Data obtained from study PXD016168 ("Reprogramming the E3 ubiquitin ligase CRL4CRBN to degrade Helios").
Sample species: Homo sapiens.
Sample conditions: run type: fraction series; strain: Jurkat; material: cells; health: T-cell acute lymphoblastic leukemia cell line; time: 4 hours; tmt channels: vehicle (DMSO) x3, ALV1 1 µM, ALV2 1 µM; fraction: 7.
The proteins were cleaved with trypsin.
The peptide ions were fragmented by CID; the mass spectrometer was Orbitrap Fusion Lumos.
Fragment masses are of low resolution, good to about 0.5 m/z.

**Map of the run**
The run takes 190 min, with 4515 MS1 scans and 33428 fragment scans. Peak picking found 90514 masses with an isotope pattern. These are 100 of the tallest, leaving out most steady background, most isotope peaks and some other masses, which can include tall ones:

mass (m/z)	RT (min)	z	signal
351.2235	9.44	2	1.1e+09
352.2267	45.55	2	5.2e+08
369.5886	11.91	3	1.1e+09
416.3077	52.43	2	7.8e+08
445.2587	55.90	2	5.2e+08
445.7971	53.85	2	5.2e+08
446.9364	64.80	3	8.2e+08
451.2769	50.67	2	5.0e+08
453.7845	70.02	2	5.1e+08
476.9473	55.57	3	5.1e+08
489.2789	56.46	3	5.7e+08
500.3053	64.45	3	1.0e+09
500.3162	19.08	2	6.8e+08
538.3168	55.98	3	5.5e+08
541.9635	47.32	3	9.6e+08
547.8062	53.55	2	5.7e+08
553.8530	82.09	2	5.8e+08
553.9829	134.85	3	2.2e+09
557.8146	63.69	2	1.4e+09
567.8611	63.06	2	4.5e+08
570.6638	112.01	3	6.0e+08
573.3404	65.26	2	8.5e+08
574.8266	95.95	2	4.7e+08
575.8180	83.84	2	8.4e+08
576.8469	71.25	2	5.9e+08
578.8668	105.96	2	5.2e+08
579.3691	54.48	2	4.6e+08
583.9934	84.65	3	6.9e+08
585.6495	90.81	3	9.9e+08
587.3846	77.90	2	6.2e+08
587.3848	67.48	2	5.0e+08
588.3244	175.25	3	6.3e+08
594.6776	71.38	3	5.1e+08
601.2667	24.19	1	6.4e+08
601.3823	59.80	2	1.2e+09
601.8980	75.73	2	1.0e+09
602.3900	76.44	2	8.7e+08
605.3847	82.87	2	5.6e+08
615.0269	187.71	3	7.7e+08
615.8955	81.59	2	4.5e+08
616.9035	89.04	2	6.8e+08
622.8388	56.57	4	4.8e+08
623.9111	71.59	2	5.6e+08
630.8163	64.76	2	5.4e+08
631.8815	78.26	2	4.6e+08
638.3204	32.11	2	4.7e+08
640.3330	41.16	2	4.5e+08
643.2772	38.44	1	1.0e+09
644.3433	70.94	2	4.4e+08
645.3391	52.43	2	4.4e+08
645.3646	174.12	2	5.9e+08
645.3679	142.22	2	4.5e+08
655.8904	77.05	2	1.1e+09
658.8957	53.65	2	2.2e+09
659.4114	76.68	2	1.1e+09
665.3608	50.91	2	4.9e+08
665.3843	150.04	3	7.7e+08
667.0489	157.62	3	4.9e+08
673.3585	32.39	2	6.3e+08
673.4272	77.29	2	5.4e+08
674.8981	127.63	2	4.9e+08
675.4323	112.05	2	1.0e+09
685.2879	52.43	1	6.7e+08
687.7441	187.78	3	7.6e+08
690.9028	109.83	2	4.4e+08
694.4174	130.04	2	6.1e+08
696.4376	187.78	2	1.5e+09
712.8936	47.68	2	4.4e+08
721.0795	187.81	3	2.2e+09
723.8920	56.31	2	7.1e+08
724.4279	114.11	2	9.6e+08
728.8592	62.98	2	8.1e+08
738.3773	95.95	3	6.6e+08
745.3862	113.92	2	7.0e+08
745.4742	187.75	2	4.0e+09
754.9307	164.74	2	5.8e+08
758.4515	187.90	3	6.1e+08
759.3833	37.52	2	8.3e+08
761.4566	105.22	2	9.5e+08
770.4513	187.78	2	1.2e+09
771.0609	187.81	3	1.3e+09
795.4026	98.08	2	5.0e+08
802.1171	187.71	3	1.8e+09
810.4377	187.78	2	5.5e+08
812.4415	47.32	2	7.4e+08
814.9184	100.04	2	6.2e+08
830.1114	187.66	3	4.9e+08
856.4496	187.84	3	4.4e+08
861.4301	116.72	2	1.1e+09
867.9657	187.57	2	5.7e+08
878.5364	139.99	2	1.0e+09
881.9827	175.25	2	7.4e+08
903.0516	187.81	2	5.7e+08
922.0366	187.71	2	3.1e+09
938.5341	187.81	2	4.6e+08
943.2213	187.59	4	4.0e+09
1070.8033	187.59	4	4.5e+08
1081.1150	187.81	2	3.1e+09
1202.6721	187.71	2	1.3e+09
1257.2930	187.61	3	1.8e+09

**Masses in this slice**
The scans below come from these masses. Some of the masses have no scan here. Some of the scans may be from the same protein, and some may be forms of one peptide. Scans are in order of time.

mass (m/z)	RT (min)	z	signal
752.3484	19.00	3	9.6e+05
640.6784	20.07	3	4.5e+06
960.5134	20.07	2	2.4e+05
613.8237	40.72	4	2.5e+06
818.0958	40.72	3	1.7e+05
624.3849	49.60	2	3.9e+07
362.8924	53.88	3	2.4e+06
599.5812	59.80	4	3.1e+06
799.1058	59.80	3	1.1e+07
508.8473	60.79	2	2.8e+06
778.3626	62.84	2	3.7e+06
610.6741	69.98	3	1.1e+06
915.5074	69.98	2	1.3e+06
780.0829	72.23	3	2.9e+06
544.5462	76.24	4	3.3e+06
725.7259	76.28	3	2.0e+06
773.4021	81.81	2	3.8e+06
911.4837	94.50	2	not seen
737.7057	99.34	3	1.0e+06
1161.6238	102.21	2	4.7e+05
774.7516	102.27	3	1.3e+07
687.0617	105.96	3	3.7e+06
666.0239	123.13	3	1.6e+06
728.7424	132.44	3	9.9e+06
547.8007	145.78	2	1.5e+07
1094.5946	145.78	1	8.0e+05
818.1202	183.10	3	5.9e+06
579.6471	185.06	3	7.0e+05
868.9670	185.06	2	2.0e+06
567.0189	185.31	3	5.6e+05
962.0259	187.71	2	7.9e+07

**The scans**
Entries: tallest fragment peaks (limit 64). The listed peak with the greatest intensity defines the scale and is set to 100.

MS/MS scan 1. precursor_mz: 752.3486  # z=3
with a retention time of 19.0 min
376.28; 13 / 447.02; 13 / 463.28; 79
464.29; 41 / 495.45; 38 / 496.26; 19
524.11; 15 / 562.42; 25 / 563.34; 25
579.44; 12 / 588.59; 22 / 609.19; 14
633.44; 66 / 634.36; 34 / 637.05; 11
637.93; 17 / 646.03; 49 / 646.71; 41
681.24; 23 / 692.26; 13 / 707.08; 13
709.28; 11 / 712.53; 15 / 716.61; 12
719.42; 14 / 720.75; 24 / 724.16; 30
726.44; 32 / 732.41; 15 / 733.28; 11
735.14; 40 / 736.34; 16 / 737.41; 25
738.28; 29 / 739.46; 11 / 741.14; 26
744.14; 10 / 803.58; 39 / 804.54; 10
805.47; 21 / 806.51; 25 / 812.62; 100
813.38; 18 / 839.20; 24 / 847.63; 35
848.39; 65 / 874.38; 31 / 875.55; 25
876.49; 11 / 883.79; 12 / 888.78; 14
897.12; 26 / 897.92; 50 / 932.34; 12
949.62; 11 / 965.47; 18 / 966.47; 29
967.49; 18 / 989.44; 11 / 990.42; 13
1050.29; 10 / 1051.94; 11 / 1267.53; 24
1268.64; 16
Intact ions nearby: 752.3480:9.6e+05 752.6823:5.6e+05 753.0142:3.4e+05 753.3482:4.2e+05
Likeliest peptide: (tmt)-EYSQHN(deam)GEDC(cam)GDAVSK(tmt)
Confidence: very strong
Competing matches: n/a
Marked peaks: 376.28 (y1), 463.28 (y2), 562.42 (y3), 633.44 (y4), 805.47 (y6), 965.47 (y7), 737.41 (b4), 874.38 (b5), 989.44 (b6), 495.45 (b6(2+)), 588.59 (b8(2+)), 646.03 (b9(2+)), 847.63 (b13(2+)), 897.12 (b14(2+)), 719.42 (b4-18), 579.44 (b8-18(2+)), 634.36 (y4 M+1)

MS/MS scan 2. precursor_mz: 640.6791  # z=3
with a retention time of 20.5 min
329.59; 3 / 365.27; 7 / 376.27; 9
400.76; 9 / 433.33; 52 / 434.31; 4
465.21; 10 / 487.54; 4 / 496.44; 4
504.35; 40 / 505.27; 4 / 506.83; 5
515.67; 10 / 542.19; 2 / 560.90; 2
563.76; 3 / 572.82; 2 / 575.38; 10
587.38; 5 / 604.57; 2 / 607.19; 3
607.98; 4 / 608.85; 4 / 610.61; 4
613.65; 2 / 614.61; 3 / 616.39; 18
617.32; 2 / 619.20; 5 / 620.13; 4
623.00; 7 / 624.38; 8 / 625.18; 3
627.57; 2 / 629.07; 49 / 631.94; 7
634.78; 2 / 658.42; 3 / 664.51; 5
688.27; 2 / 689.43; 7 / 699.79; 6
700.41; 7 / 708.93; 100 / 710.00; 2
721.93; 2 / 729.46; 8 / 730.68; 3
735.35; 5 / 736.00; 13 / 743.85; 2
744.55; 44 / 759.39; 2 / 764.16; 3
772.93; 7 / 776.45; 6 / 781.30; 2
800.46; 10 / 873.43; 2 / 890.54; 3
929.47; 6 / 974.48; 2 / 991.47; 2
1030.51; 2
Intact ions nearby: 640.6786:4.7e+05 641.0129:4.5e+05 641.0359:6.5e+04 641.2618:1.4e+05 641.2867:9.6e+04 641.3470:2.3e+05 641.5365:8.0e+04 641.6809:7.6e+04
Likeliest peptide: (tmt)-SAAQAAAQ(deam)TNSNAAGK(tmt)
Confidence: very strong
Competing matches: n/a
Marked peaks: 376.27 (y1), 433.33 (y2), 504.35 (y3), 575.38 (y4), 689.43 (y5), 776.45 (y6), 890.54 (y7), 991.47 (y8), 496.44 (y8(2+)), 631.94 (y11(2+)), 587.38 (b4), 658.42 (b5), 729.46 (b6), 800.46 (b7), 400.76 (b7(2+)), 929.47 (b8), 465.21 (b8(2+)), 1030.51 (b9), 515.67 (b9(2+)), 572.82 (b10(2+)), 616.39 (b11(2+)), 708.93 (b13(2+)), 744.55 (b14(2+)), 772.93 (b15(2+)), 759.39 (y6-17), 873.43 (y7-17), 434.31 (y2 M+1), 505.27 (y3 M+1)

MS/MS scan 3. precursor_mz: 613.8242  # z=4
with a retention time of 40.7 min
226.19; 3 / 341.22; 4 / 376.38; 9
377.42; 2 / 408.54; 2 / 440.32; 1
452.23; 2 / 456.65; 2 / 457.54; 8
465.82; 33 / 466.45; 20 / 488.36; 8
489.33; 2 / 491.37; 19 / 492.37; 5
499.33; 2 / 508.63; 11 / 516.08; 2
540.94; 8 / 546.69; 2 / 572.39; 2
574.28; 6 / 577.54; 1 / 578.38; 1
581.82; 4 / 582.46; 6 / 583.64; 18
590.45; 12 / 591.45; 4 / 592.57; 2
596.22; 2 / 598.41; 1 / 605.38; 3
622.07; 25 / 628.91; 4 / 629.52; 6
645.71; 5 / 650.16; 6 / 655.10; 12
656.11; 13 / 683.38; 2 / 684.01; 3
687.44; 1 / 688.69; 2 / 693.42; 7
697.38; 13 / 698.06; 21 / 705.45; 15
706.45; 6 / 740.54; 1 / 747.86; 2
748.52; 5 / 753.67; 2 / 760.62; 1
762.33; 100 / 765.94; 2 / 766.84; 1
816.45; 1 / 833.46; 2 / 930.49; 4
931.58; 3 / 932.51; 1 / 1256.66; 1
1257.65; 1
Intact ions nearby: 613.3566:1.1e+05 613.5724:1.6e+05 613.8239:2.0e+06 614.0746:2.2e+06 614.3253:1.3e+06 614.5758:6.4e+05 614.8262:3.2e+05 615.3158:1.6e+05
Likeliest peptide: (tmt)-EEQREELLHEPQDVDK(tmt)
Confidence: very strong
Competing matches: n/a
Marked peaks: 376.38 (y1), 491.37 (y2), 590.45 (y3), 705.45 (y4), 930.49 (y6), 465.82 (y6(2+)), 488.36 (b2), 628.91 (b8(2+)), 697.38 (b9(2+)), 762.33 (b10(2+)), 508.63 (b10(3+)), 583.64 (b12(3+)), 622.07 (b13(3+)), 655.10 (b14(3+) or y9(2+)), 377.42 (y1 M+1), 489.33 (b2 M+1), 492.37 (y2 M+1), 591.45 (y3 M+1), 706.45 (y4 M+1)

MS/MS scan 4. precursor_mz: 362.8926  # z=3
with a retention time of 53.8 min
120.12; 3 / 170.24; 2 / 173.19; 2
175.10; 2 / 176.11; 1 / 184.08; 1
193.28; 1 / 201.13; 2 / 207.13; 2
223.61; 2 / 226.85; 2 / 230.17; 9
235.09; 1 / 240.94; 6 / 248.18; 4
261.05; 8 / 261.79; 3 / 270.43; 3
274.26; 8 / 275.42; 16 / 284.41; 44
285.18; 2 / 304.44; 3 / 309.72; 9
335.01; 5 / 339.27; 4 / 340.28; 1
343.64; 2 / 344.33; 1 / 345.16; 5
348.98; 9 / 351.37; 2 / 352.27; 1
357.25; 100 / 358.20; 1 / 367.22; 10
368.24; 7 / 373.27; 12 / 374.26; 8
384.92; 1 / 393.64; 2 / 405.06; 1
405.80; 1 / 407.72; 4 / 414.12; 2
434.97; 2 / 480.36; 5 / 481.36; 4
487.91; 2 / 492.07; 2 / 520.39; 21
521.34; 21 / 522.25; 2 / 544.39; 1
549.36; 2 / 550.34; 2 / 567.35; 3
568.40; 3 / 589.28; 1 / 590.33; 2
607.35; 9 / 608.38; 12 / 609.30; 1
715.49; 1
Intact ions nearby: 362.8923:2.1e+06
Likeliest peptide: (tmt)-HLSFVVR
Confidence: very strong
Competing matches: n/a
Marked peaks: 274.26 (y2), 373.27 (y3), 520.39 (y4), 261.05 (y4(2+)), 607.35 (y5), 304.44 (y5(2+)), 367.22 (b1), 480.36 (b2), 567.35 (b3), 284.41 (b3(2+)), 275.42 (b3-18(2+)), 348.98 (b4-18(2+)), 339.27 (a1), 357.25 (precursor-18(3+)), 120.12 (imm F)

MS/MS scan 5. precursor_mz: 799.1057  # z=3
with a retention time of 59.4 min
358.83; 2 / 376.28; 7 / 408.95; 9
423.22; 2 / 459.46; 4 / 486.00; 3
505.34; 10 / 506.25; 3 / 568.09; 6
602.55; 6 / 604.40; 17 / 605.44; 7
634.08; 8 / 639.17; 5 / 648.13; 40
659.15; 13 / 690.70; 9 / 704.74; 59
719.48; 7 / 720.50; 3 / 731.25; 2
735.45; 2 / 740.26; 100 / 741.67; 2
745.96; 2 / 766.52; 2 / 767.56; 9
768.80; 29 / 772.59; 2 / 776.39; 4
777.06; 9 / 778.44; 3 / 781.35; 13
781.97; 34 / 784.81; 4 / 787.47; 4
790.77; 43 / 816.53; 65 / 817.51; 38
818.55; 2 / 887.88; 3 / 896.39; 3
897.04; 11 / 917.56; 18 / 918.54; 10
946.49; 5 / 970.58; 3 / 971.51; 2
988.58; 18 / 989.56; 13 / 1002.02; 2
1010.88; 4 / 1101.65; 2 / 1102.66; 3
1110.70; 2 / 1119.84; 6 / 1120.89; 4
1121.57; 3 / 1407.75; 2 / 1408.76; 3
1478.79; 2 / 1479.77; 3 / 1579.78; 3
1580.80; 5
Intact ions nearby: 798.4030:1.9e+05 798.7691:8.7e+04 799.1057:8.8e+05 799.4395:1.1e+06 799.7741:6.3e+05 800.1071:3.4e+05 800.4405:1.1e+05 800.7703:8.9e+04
Likeliest peptide: (tmt)-K(tmt)EETSTC(cam)IATPDVEK(tmt)
Confidence: very strong
Competing matches: n/a
Marked peaks: 376.28 (y1), 505.34 (y2), 604.40 (y3), 719.48 (y4), 816.53 (y5), 408.95 (y5(2+)), 917.56 (y6), 459.46 (y6(2+)), 988.58 (y7), 1101.65 (y8), 776.39 (y12(2+)), 423.22 (b3(2+)), 568.09 (b6(2+)), 648.13 (b7(2+)), 1407.75 (b8), 704.74 (b8(2+)), 1478.79 (b9), 740.26 (b9(2+)), 1579.78 (b10), 790.77 (b10(2+)), 970.58 (y7-18), 781.35 (b10-18(2+)), 506.25 (y2 M+1), 605.44 (y3 M+1), 720.50 (y4 M+1), 918.54 (y6 M+1), 989.56 (y7 M+1)

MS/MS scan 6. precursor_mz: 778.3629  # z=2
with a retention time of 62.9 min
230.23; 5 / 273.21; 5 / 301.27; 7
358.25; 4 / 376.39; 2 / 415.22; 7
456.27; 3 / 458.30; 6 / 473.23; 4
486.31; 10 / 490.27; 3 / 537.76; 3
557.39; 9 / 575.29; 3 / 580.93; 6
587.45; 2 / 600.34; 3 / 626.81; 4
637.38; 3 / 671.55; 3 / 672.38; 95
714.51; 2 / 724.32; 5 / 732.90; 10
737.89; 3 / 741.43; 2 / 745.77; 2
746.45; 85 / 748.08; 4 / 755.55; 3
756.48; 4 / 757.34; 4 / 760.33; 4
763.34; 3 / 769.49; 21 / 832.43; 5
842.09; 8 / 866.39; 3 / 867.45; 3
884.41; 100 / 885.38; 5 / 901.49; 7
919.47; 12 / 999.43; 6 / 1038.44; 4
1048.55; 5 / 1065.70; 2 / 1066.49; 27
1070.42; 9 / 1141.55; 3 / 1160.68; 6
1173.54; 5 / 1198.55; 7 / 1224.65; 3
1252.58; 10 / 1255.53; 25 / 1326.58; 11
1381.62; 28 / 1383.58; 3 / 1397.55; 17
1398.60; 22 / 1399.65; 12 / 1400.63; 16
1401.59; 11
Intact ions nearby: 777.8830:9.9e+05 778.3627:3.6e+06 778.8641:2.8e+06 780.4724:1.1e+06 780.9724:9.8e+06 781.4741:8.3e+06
Likeliest peptide: (tmt)-AGGAADC(cam)SFWER
Confidence: very strong
Competing matches: n/a
Marked peaks: 490.27 (y3), 637.38 (y4), 724.32 (y5), 884.41 (y6), 999.43 (y7), 1070.42 (y8), 1141.55 (y9), 1198.55 (y10), 1255.53 (y11), 301.27 (b1), 358.25 (b2), 415.22 (b3), 486.31 (b4), 557.39 (b5), 672.38 (b6), 832.43 (b7), 919.47 (b8), 1066.49 (b9), 1252.58 (b10), 1381.62 (b11), 473.23 (y3-17), 866.39 (y6-18), 867.45 (y6-17), 901.49 (b8-18), 1048.55 (b9-18), 273.21 (a1), 458.30 (a4), 1224.65 (a10), 769.49 (precursor-18(2+)), 885.38 (y6 M+1)

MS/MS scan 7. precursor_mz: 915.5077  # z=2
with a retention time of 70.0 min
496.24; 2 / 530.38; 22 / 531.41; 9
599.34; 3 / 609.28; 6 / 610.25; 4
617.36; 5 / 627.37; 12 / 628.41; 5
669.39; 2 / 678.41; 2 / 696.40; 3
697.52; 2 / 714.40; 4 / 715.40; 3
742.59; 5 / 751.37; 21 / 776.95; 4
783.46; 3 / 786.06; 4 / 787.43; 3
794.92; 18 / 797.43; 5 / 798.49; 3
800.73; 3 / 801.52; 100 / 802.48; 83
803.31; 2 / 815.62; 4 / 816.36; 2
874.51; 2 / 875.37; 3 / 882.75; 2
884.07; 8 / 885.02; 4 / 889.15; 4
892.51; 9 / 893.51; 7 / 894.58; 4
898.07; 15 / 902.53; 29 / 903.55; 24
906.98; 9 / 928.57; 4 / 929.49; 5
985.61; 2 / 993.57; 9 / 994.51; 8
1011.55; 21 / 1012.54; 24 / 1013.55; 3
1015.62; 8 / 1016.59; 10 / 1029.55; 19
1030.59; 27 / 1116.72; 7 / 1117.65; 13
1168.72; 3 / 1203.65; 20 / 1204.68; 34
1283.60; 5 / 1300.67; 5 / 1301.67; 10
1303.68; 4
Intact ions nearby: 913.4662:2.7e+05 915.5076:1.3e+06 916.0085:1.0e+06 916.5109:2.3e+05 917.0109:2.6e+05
Likeliest peptide: LESPTVSTLTPSSPGK(tmt)
Confidence: very strong
Competing matches: n/a
Marked peaks: 530.38 (y3), 617.36 (y4), 801.52 (y6), 902.53 (y7), 1015.62 (y8), 1116.72 (y9), 1203.65 (y10), 794.92 (y14(2+)), 627.37 (b6), 714.40 (b7), 928.57 (b9), 1029.55 (b10), 1300.67 (b13), 783.46 (y6-18), 609.28 (b6-18), 696.40 (b7-18), 797.43 (b8-18), 1011.55 (b10-18), 787.43 (a8), 531.41 (y3 M+1), 628.41 (b6 M+1), 798.49 (b8-18 M+1)

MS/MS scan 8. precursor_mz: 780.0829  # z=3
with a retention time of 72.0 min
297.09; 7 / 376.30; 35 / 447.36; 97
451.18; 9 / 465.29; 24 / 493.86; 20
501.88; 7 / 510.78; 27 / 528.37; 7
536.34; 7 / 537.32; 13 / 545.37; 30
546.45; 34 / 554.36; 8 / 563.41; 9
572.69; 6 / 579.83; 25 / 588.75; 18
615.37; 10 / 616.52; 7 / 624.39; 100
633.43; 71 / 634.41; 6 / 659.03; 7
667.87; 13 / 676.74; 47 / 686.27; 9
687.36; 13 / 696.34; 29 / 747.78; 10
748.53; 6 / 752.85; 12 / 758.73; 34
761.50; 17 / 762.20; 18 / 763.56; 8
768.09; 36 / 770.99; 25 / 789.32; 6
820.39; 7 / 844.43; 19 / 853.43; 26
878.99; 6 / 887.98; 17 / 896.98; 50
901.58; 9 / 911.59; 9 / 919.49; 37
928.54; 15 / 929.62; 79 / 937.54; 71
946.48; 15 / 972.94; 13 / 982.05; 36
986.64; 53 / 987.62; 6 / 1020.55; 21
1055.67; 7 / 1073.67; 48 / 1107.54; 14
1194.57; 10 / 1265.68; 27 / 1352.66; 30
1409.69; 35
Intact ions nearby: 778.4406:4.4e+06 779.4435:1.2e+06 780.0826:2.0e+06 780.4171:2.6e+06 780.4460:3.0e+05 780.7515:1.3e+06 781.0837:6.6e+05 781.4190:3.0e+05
Likeliest peptide: (tmt)-M(ox)ADIGSVTSSASGPAQSVAK(tmt)
Confidence: very strong
Competing matches: n/a
Marked peaks: 376.30 (y1), 447.36 (y2), 546.45 (y3), 633.43 (y4), 761.50 (y5), 929.62 (y7), 465.29 (y7(2+)), 986.64 (y8), 493.86 (y8(2+)), 1073.67 (y9), 537.32 (y9(2+)), 572.69 (y10(2+)), 563.41 (b3), 820.39 (b6), 919.49 (b7), 1020.55 (b8), 510.78 (b8(2+)), 1107.54 (b9), 554.36 (b9(2+)), 1194.57 (b10), 1265.68 (b11), 1352.66 (b12), 676.74 (b12(2+)), 1409.69 (b13), 789.32 (b15(2+)), 853.43 (b16(2+)), 896.98 (b17(2+)), 615.37 (y4-18), 911.59 (y7-18), 1055.67 (y9-18), 901.58 (b7-18), 588.75 (b10-18(2+)), 624.39 (b11-18(2+)), 667.87 (b12-18(2+)), 696.34 (b13-18(2+)), 844.43 (b16-18(2+)), 887.98 (b17-18(2+)), 946.48 (b18(2+) or y18(2+)), 634.41 (y4 M+1), 987.62 (y8 M+1)

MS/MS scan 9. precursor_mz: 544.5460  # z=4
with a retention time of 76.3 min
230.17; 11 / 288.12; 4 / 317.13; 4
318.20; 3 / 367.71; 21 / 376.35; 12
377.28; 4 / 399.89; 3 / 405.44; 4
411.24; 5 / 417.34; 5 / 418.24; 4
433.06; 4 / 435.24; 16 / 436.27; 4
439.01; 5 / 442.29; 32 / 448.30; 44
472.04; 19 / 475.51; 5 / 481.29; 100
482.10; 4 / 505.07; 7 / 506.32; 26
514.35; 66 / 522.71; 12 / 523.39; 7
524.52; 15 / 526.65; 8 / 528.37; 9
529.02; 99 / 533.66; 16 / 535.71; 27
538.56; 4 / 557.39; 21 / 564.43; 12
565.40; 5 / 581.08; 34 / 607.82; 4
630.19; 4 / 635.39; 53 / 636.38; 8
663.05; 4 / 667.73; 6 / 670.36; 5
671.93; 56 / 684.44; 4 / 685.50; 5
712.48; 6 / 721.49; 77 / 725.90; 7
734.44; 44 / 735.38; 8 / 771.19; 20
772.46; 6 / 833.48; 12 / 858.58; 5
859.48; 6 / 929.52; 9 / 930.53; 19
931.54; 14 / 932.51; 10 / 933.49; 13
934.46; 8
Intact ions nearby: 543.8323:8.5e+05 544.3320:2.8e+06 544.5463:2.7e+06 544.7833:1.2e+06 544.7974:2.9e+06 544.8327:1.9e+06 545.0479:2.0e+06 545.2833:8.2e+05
Likeliest peptide: (tmt)-ANHPHNVQSQVVEAFIR
Confidence: very strong
Competing matches: n/a
Marked peaks: 288.12 (y2), 435.24 (y3), 506.32 (y4), 635.39 (y5), 734.44 (y6), 367.71 (y6(2+)), 833.48 (y7), 481.29 (y8(2+)), 564.43 (b8(2+)), 607.82 (b9(2+)), 671.93 (b10(2+)), 448.30 (b10(3+)), 721.49 (b11(2+)), 771.19 (b12(2+)), 514.35 (b12(3+)), 557.39 (b13(3+)), 581.08 (b14(3+)), 436.27 (y3 M+1), 636.38 (y5 M+1), 735.38 (y6 M+1)

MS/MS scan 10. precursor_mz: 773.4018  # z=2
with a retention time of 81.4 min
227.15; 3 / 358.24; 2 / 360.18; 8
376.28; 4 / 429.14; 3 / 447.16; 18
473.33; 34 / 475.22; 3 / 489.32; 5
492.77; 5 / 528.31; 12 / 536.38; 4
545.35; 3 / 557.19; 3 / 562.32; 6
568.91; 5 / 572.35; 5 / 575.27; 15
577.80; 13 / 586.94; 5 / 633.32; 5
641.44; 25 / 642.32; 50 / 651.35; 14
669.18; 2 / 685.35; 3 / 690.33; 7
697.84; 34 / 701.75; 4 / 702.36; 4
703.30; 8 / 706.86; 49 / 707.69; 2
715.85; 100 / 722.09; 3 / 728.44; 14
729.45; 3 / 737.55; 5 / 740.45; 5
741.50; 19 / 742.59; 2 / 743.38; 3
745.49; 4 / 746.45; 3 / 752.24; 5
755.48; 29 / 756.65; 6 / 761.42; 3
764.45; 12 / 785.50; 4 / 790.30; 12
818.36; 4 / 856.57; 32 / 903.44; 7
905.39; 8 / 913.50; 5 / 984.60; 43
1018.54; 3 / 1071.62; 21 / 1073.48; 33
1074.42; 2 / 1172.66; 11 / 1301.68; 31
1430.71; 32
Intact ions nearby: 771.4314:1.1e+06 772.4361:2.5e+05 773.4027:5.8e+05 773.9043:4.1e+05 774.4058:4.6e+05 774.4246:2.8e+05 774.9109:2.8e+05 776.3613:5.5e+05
Likeliest peptide: (tmt)-QGLLSGAGASTEEP
Confidence: very strong
Competing matches: n/a
Marked peaks: 475.22 (y4), 562.32 (y5), 633.32 (y6), 690.33 (y7), 761.42 (y8), 818.36 (y9), 905.39 (y10), 1018.54 (y11), 358.24 (b1), 528.31 (b3), 641.44 (b4), 728.44 (b5), 785.50 (b6), 856.57 (b7), 913.50 (b8), 984.60 (b9), 1071.62 (b10), 1172.66 (b11), 1301.68 (b12), 1430.71 (b13), 227.15 (y2-18), 743.38 (y8-18), 764.45 (precursor-18(2+)), 729.45 (b5 M+1)

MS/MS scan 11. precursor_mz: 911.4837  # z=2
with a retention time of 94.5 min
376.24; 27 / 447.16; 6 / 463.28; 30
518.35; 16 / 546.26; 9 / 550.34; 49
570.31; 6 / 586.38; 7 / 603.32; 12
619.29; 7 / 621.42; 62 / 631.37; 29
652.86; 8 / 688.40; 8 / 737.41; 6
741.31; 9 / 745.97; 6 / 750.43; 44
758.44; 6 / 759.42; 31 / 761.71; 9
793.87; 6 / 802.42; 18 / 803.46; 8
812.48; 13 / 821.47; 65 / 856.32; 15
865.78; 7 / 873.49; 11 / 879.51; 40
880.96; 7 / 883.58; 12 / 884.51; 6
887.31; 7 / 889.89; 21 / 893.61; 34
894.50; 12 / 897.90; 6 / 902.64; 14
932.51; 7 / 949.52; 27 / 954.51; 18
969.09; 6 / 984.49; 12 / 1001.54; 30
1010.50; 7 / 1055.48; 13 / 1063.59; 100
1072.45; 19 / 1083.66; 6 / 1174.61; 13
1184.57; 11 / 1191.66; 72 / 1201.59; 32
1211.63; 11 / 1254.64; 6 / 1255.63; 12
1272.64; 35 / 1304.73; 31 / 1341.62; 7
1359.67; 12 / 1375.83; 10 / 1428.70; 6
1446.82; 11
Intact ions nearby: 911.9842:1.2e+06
Likeliest peptide: AFLDALQNQAEASSK(tmt)
Confidence: very strong
Competing matches: n/a
Marked peaks: 376.24 (y1), 463.28 (y2), 550.34 (y3), 621.42 (y4), 750.43 (y5), 821.47 (y6), 949.52 (y7), 1063.59 (y8), 1191.66 (y9), 1304.73 (y10), 652.86 (y10(2+)), 1375.83 (y11), 688.40 (y11(2+)), 745.97 (y12(2+)), 802.42 (y13(2+)), 447.16 (b4), 518.35 (b5), 631.37 (b6), 759.42 (b7), 873.49 (b8), 1001.54 (b9), 1072.45 (b10), 1201.59 (b11), 1272.64 (b12), 1359.67 (b13), 1446.82 (b14), 932.51 (y7-17), 1174.61 (y9-17), 984.49 (b9-17), 1055.48 (b10-17), 1184.57 (b11-17), 1254.64 (b12-18), 1255.63 (b12-17), 1341.62 (b13-18), 1428.70 (b14-18), 603.32 (a6), 902.64 (precursor-18(2+))

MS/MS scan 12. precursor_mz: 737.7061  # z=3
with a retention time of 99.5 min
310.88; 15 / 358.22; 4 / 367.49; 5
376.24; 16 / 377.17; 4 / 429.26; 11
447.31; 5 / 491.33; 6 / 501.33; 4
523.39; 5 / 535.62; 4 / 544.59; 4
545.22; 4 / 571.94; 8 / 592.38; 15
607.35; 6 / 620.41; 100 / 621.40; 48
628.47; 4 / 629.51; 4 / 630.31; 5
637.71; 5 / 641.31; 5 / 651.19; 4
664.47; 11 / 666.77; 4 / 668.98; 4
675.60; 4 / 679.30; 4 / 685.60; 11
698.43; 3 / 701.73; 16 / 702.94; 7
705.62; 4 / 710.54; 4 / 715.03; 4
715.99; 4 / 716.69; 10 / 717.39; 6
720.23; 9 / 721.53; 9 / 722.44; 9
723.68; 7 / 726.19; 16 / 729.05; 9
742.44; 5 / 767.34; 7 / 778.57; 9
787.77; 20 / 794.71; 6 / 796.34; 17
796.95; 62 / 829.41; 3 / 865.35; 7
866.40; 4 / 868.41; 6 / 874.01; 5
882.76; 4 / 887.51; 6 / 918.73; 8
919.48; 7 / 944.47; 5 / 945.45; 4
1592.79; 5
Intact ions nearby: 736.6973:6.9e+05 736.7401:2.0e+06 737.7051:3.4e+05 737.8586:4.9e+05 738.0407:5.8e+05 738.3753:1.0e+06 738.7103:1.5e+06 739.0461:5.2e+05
Likeliest peptide: (tmt)-QAPDTSDGSC(cam)TELPFK(tmt)
Confidence: very strong
Competing matches: n/a
Marked peaks: 376.24 (y1), 523.39 (y2), 620.41 (y3), 310.88 (y3(2+)), 429.26 (b2), 641.31 (b4), 742.44 (b5), 829.41 (b6), 944.47 (b7), 501.33 (b8(2+)), 796.34 (b13(2+)), 787.77 (b13-18(2+) or b13-17(2+)), 918.73 (b15(2+) or y15-18(2+)), 377.17 (y1 M+1), 621.40 (y3 M+1), 945.45 (b7 M+1)

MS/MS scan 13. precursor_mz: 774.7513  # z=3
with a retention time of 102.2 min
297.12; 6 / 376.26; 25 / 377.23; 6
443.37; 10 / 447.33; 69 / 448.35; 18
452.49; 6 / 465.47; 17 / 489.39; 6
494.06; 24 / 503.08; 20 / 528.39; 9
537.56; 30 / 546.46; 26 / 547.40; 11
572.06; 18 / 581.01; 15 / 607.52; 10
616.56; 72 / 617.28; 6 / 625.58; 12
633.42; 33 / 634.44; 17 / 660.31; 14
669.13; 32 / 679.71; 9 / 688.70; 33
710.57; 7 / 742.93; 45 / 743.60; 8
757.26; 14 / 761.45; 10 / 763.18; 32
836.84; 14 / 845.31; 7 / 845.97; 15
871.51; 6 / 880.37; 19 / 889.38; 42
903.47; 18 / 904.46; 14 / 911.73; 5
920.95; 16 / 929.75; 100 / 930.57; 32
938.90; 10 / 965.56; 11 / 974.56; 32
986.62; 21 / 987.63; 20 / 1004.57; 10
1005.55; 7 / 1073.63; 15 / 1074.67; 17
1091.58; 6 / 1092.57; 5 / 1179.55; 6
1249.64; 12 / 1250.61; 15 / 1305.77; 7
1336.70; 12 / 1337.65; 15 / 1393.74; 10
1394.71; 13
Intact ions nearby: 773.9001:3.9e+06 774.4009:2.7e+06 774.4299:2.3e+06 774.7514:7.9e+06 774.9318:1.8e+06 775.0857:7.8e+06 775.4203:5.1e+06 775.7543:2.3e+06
Compared with scan 8, this peptide measures about 15.99 Da lighter. Recurring here: scan 8's y2, y3, y4, y5, y7(2+), y8, y9 and y9(2+). Shifted by that mass: that scan's b7 to 903.47, b8 to 1004.57, b9 to 1091.58, b11 to 1249.64, b12 to 1336.70.
Likeliest peptide: (tmt)-MADIGSVTSSASGPAQSVAK(tmt)
Confidence: very strong
Competing matches: n/a
Marked peaks: 376.26 (y1), 447.33 (y2), 546.46 (y3), 633.42 (y4), 761.45 (y5), 465.47 (y7(2+)), 986.62 (y8), 1073.63 (y9), 537.56 (y9(2+)), 616.56 (y11(2+)), 710.57 (y13(2+)), 903.47 (b7), 452.49 (b7(2+)), 1004.57 (b8), 1091.58 (b9), 1249.64 (b11), 625.58 (b11(2+)), 1336.70 (b12), 669.13 (b12(2+)), 1393.74 (b13), 845.31 (b16(2+)), 889.38 (b17(2+)), 938.90 (b18(2+)), 528.39 (y3-18), 607.52 (y11-18(2+)), 581.01 (b10-18(2+)), 688.70 (b13-18(2+)), 929.75 (y7 or b18-18(2+)), 377.23 (y1 M+1), 448.35 (y2 M+1), 547.40 (y3 M+1), 634.44 (y4 M+1), 1005.55 (b8 M+1), 1092.57 (b9 M+1)

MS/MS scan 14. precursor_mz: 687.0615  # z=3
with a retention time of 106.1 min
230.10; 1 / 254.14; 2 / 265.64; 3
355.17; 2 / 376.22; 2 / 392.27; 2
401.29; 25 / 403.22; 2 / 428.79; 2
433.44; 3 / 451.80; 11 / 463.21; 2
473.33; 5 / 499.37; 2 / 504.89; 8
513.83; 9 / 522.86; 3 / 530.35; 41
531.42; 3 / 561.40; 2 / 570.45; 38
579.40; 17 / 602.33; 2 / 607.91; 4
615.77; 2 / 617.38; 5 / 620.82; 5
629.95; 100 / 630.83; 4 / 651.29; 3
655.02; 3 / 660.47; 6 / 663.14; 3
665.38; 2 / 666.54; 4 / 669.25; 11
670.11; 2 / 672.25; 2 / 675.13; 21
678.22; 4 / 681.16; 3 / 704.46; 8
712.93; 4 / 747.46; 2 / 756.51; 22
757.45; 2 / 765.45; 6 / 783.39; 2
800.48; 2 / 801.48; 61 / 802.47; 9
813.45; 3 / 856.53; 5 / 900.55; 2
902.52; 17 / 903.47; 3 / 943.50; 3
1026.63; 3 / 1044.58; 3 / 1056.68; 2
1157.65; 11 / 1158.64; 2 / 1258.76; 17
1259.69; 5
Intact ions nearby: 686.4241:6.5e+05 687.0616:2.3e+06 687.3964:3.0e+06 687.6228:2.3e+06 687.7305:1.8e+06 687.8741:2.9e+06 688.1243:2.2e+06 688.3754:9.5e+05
Against scan 7, this peptide measures about 229.16 Da heavier. The peaks in common include scan 7's y3, y4, y6 and y7. Shifted by that mass: scan 7's b6 to 856.53, b7 to 943.50, b9 to 1157.65, b10 to 1258.76.
Likeliest peptide: (tmt)-LESPTVSTLTPSSPGK(tmt)
Confidence: very strong
Competing matches: n/a
Marked peaks: 376.22 (y1), 433.44 (y2), 530.35 (y3), 265.64 (y3(2+)), 617.38 (y4), 704.46 (y5), 801.48 (y6), 401.29 (y6(2+)), 902.52 (y7), 451.80 (y7(2+)), 602.33 (y10(2+)), 856.53 (b6), 943.50 (b7), 1044.58 (b8), 522.86 (b8(2+)), 1157.65 (b9), 579.40 (b9(2+)), 1258.76 (b10), 629.95 (b10(2+)), 765.45 (b13(2+)), 1026.63 (b8-18), 513.83 (b8-18(2+)), 570.45 (b9-18(2+)), 620.82 (b10-18(2+)), 669.25 (b11-18(2+)), 712.93 (b12-18(2+)), 756.51 (b13-18(2+)), 802.47 (y6 M+1), 903.47 (y7 M+1), 1158.64 (b9 M+1), 1259.69 (b10 M+1)

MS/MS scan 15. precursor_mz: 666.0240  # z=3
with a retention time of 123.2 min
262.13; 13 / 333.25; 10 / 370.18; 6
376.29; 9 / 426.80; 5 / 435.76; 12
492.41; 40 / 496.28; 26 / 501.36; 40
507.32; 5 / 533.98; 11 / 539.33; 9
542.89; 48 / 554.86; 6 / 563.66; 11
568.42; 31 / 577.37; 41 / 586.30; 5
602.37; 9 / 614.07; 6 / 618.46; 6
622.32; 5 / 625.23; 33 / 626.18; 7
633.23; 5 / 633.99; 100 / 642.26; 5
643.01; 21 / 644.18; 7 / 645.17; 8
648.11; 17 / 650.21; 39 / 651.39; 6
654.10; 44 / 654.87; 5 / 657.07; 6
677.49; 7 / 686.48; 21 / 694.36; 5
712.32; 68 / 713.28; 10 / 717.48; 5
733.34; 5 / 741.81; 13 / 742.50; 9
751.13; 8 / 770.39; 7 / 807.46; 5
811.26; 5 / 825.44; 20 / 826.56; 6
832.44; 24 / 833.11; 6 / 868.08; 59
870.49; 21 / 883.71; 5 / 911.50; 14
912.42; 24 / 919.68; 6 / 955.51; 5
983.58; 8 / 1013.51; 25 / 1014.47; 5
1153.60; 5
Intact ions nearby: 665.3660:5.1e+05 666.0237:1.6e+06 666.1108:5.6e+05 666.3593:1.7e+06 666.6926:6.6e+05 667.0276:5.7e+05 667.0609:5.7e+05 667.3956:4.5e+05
Likeliest peptide: (tmt)-SALPSGQLTSLSEYASR
Confidence: very strong
Competing matches: n/a
Marked peaks: 262.13 (y2), 333.25 (y3), 496.28 (y4), 625.23 (y5), 712.32 (y6), 825.44 (y7), 912.42 (y8), 1013.51 (y9), 507.32 (y9(2+)), 563.66 (y10(2+)), 501.36 (b3), 742.50 (b6), 870.49 (b7), 435.76 (b7(2+)), 983.58 (b8), 492.41 (b8(2+)), 542.89 (b9(2+)), 586.30 (b10(2+)), 643.01 (b11(2+)), 686.48 (b12(2+)), 751.13 (b13(2+)), 832.44 (b14(2+)), 868.08 (b15(2+)), 911.50 (b16(2+)), 694.36 (y6-18), 807.46 (y7-18), 554.86 (y10-18(2+)), 370.18 (b2-18), 533.98 (b9-18(2+)), 1153.60 (b10-18), 577.37 (b10-18(2+)), 633.99 (b11-18(2+)), 677.49 (b12-18(2+)), 741.81 (b13-18(2+)), 626.18 (y5 M+1), 713.28 (y6 M+1), 826.56 (y7 M+1), 1014.47 (y9 M+1)

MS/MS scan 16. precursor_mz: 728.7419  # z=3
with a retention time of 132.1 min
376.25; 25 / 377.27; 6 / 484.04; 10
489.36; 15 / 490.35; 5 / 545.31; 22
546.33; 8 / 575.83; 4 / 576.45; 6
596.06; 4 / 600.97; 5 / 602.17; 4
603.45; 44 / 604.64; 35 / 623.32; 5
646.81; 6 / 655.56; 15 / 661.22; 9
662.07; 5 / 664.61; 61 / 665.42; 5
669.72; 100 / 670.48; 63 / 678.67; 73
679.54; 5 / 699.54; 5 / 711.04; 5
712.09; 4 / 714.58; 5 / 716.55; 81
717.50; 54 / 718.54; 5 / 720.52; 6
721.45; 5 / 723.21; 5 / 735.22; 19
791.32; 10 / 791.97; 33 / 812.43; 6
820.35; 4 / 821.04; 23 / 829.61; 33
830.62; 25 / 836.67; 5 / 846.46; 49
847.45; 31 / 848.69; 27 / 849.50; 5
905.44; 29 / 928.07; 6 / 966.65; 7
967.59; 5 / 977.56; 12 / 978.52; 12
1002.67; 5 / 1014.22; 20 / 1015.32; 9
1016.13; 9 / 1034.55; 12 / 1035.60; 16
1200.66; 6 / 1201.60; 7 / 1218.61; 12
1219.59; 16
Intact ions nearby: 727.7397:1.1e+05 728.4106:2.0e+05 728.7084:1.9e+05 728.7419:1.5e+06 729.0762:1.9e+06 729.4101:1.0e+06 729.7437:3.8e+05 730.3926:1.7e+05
Likeliest peptide: (tmt)-TVDVSDMGPSHIINIK(tmt)
Confidence: very strong
Competing matches: n/a
Marked peaks: 376.25 (y1), 489.36 (y2), 603.45 (y3), 716.55 (y4), 829.61 (y5), 966.65 (y6), 484.04 (y6(2+)), 575.83 (y8(2+)), 669.72 (y10(2+)), 545.31 (b3), 846.46 (b6), 977.56 (b7), 1034.55 (b8), 1218.61 (b10), 678.67 (b11(2+)), 735.22 (b12(2+)), 791.32 (b13(2+)), 905.44 (b15(2+)), 699.54 (y4-17), 1035.60 (y7-18), 1200.66 (b10-18), 600.97 (b10-18(2+)), 377.27 (y1 M+1), 490.35 (y2 M+1), 546.33 (b3 M+1), 847.45 (b6 M+1), 967.59 (y6 M+1)

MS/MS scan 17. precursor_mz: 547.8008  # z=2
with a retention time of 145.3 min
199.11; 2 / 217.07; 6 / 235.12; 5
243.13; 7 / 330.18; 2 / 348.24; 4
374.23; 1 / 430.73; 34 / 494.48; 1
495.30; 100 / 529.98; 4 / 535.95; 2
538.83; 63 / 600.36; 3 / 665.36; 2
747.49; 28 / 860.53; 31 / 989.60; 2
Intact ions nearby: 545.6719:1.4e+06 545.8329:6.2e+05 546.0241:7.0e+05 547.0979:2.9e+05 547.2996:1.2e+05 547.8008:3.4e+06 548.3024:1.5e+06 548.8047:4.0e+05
Likeliest peptide: (tmt)-AELGFLES
Confidence: very strong
Competing matches: n/a
Marked peaks: 235.12 (y2), 348.24 (y3), 495.30 (y4), 665.36 (y6), 600.36 (b4), 747.49 (b5), 860.53 (b6), 989.60 (b7), 217.07 (y2-18), 330.18 (y3-18), 538.83 (precursor-18(2+))

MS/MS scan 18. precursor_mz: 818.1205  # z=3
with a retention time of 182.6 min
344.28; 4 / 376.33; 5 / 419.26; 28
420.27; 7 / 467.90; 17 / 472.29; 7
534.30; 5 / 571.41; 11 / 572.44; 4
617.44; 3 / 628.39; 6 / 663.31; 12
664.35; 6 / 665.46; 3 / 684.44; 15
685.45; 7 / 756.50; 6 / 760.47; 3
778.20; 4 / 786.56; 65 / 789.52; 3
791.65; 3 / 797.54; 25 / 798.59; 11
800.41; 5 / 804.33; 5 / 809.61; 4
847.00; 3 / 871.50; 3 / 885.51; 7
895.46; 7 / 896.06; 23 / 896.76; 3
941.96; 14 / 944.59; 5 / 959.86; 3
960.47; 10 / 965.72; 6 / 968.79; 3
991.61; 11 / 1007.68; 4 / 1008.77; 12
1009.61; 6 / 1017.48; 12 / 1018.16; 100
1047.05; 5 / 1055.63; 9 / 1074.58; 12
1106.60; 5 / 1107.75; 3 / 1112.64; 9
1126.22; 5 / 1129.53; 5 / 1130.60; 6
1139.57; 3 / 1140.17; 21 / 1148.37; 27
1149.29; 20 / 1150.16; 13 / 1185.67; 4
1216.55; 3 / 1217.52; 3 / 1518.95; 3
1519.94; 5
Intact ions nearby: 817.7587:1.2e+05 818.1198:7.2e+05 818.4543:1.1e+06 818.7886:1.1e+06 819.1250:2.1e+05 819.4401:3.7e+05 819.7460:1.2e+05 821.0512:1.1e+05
Likeliest peptide: (tmt)-NQVIIPLVLSPDRDEDLMR
Confidence: very strong
Competing matches: n/a
Marked peaks: 419.26 (y3), 534.30 (y4), 663.31 (y5), 467.90 (y7(2+)), 617.44 (y10(2+)), 941.96 (y16(2+)), 344.28 (b1), 472.29 (b2), 571.41 (b3), 684.44 (b4), 797.54 (b5), 1007.68 (b7), 1106.60 (b8), 1518.95 (b12), 895.46 (b14(2+)), 960.47 (b15(2+)), 1017.48 (b16(2+)), 1074.58 (b17(2+)), 1139.57 (b18(2+)), 1129.53 (y9-17), 1216.55 (y10-17), 1008.77 (b16-18(2+)), 1130.60 (b18-18(2+)), 420.27 (y3 M+1), 572.44 (b3 M+1), 664.35 (y5 M+1), 685.45 (b4 M+1), 798.59 (b5 M+1), 1107.75 (b8 M+1), 1217.52 (y10-17 M+1)

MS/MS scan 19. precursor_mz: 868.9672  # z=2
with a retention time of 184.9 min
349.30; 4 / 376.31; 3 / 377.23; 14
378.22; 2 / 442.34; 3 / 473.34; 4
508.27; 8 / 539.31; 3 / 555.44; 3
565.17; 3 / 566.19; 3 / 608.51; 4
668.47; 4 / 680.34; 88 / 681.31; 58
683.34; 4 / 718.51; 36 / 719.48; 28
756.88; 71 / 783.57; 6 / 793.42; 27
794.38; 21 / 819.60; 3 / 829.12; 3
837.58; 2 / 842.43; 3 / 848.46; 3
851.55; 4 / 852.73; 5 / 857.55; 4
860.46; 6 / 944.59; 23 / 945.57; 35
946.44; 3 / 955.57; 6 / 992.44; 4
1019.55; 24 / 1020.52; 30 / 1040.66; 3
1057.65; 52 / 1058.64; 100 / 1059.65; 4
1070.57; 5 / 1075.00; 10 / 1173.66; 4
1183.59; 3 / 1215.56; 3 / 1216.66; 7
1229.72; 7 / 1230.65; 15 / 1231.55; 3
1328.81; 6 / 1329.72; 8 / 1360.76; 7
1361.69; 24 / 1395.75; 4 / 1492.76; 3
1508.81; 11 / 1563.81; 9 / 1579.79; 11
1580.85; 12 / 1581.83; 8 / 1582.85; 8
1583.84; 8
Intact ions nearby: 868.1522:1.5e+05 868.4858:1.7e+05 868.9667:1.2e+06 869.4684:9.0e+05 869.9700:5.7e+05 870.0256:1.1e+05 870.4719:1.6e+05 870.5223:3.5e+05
Likeliest peptide: (tmt)-FMGDLPEPVLYAR
Confidence: very strong
Competing matches: n/a
Marked peaks: 718.51 (y6), 944.59 (y8), 1057.65 (y9), 1229.72 (y11), 1360.76 (y12), 377.23 (b1), 508.27 (b2), 680.34 (b4), 793.42 (b5), 1019.55 (b7), 1215.56 (b9), 1328.81 (b10), 1040.66 (y9-17), 349.30 (a1), 378.22 (b1 M+1)

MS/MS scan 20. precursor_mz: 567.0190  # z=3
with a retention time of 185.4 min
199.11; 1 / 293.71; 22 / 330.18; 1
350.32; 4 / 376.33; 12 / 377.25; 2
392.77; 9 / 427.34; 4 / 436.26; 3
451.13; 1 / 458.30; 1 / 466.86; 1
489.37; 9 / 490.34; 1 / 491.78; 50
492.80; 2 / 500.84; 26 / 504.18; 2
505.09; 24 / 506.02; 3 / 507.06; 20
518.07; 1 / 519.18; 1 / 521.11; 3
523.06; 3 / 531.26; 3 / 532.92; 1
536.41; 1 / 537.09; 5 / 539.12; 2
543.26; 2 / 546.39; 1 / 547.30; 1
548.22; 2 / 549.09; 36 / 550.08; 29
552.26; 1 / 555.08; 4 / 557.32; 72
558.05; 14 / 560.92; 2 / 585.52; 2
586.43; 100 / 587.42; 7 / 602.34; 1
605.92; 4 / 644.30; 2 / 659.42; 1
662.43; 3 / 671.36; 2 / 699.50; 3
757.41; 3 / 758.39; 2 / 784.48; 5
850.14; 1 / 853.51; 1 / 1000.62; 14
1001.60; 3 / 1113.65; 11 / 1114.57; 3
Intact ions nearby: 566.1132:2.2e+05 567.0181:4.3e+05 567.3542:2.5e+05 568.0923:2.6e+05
Likeliest peptide: (tmt)-AQEILSQ(deam)LPIK(tmt)
Confidence: very strong
Competing matches: n/a
Marked peaks: 376.33 (y1), 489.37 (y2), 586.43 (y3), 293.71 (y3(2+)), 699.50 (y4), 350.32 (y4(2+)), 784.48 (b5), 392.77 (b5(2+)), 436.26 (b6(2+)), 1000.62 (b7), 500.84 (b7(2+)), 1113.65 (b8), 557.32 (b8(2+)), 605.92 (b9(2+)), 662.43 (b10(2+)), 427.34 (b6-18(2+)), 491.78 (b7-18(2+)), 377.25 (y1 M+1), 490.34 (y2 M+1), 587.42 (y3 M+1), 1001.60 (b7 M+1), 1114.57 (b8 M+1)

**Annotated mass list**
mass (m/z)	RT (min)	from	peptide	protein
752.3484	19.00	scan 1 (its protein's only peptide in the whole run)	(tmt)-EYSQHN(deam)GEDC(cam)GDAVSK(tmt)	CAMSAP1 (rests on one peptide)
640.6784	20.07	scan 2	(tmt)-SAAQAAAQ(deam)TNSNAAGK(tmt)	SERBP1
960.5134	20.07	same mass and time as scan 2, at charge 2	(tmt)-SAAQAAAQ(deam)TNSNAAGK(tmt)	SERBP1
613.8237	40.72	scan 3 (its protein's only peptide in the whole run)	(tmt)-EEQREELLHEPQDVDK(tmt)	CAMSAP1 (rests on one peptide)
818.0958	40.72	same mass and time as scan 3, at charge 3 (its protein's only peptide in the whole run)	(tmt)-EEQREELLHEPQDVDK(tmt)	CAMSAP1 (rests on one peptide)
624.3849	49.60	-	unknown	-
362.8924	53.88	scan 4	(tmt)-HLSFVVR	USP9X
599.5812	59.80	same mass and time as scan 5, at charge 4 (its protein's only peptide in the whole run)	(tmt)-K(tmt)EETSTC(cam)IATPDVEK(tmt)	PHF20L1 (rests on one peptide)
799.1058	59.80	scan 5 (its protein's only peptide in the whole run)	(tmt)-K(tmt)EETSTC(cam)IATPDVEK(tmt)	PHF20L1 (rests on one peptide)
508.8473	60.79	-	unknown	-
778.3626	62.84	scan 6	(tmt)-AGGAADC(cam)SFWER	PSMB5
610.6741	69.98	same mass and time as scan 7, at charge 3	LESPTVSTLTPSSPGK(tmt)	PYCR2
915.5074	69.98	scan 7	LESPTVSTLTPSSPGK(tmt)	PYCR2
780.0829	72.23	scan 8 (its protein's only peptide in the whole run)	(tmt)-M(ox)ADIGSVTSSASGPAQSVAK(tmt)	RRP12 (rests on one peptide)
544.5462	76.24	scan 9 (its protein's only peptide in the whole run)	(tmt)-ANHPHNVQSQVVEAFIR	CRADD (rests on one peptide)
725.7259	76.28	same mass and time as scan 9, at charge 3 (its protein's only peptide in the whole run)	(tmt)-ANHPHNVQSQVVEAFIR	CRADD (rests on one peptide)
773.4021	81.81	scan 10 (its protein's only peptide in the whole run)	(tmt)-QGLLSGAGASTEEP	SPNS3 (rests on one peptide)
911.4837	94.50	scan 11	AFLDALQNQAEASSK(tmt)	TRAP1
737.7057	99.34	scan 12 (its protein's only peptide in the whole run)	(tmt)-QAPDTSDGSC(cam)TELPFK(tmt)	ZBTB49 (rests on one peptide)
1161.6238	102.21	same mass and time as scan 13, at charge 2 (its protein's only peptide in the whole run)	(tmt)-MADIGSVTSSASGPAQSVAK(tmt)	RRP12 (rests on one peptide)
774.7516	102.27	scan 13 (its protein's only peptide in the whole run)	(tmt)-MADIGSVTSSASGPAQSVAK(tmt)	RRP12 (rests on one peptide)
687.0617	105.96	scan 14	(tmt)-LESPTVSTLTPSSPGK(tmt)	PYCR2
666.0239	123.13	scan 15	(tmt)-SALPSGQLTSLSEYASR	TRAP1
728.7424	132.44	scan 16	(tmt)-TVDVSDMGPSHIINIK(tmt)	POLR3D
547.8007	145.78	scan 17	(tmt)-AELGFLES	RABGGTA
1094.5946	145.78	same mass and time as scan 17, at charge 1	(tmt)-AELGFLES	RABGGTA
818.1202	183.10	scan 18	(tmt)-NQVIIPLVLSPDRDEDLMR	MED8
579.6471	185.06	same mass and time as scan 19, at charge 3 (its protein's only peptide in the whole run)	(tmt)-FMGDLPEPVLYAR	MYO7B (rests on one peptide)
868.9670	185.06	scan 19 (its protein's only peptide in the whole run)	(tmt)-FMGDLPEPVLYAR	MYO7B (rests on one peptide)
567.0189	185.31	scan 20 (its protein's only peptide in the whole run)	(tmt)-AQEILSQ(deam)LPIK(tmt)	GLRX (rests on one peptide)
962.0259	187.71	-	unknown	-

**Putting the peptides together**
- Scans 1 and 3: 2 peptides of Calmodulin-regulated spectrin-associated protein 1 (CAMSAP1, Q5T5Y3). These scans cover residues 938-953 and 961-976 of its 1602 residues.
- Scans 11 and 15: 2 peptides of Heat shock protein 75 kDa, mitochondrial (TRAP1, Q12931). These scans cover residues 182-196 and 473-489 of its 704 residues.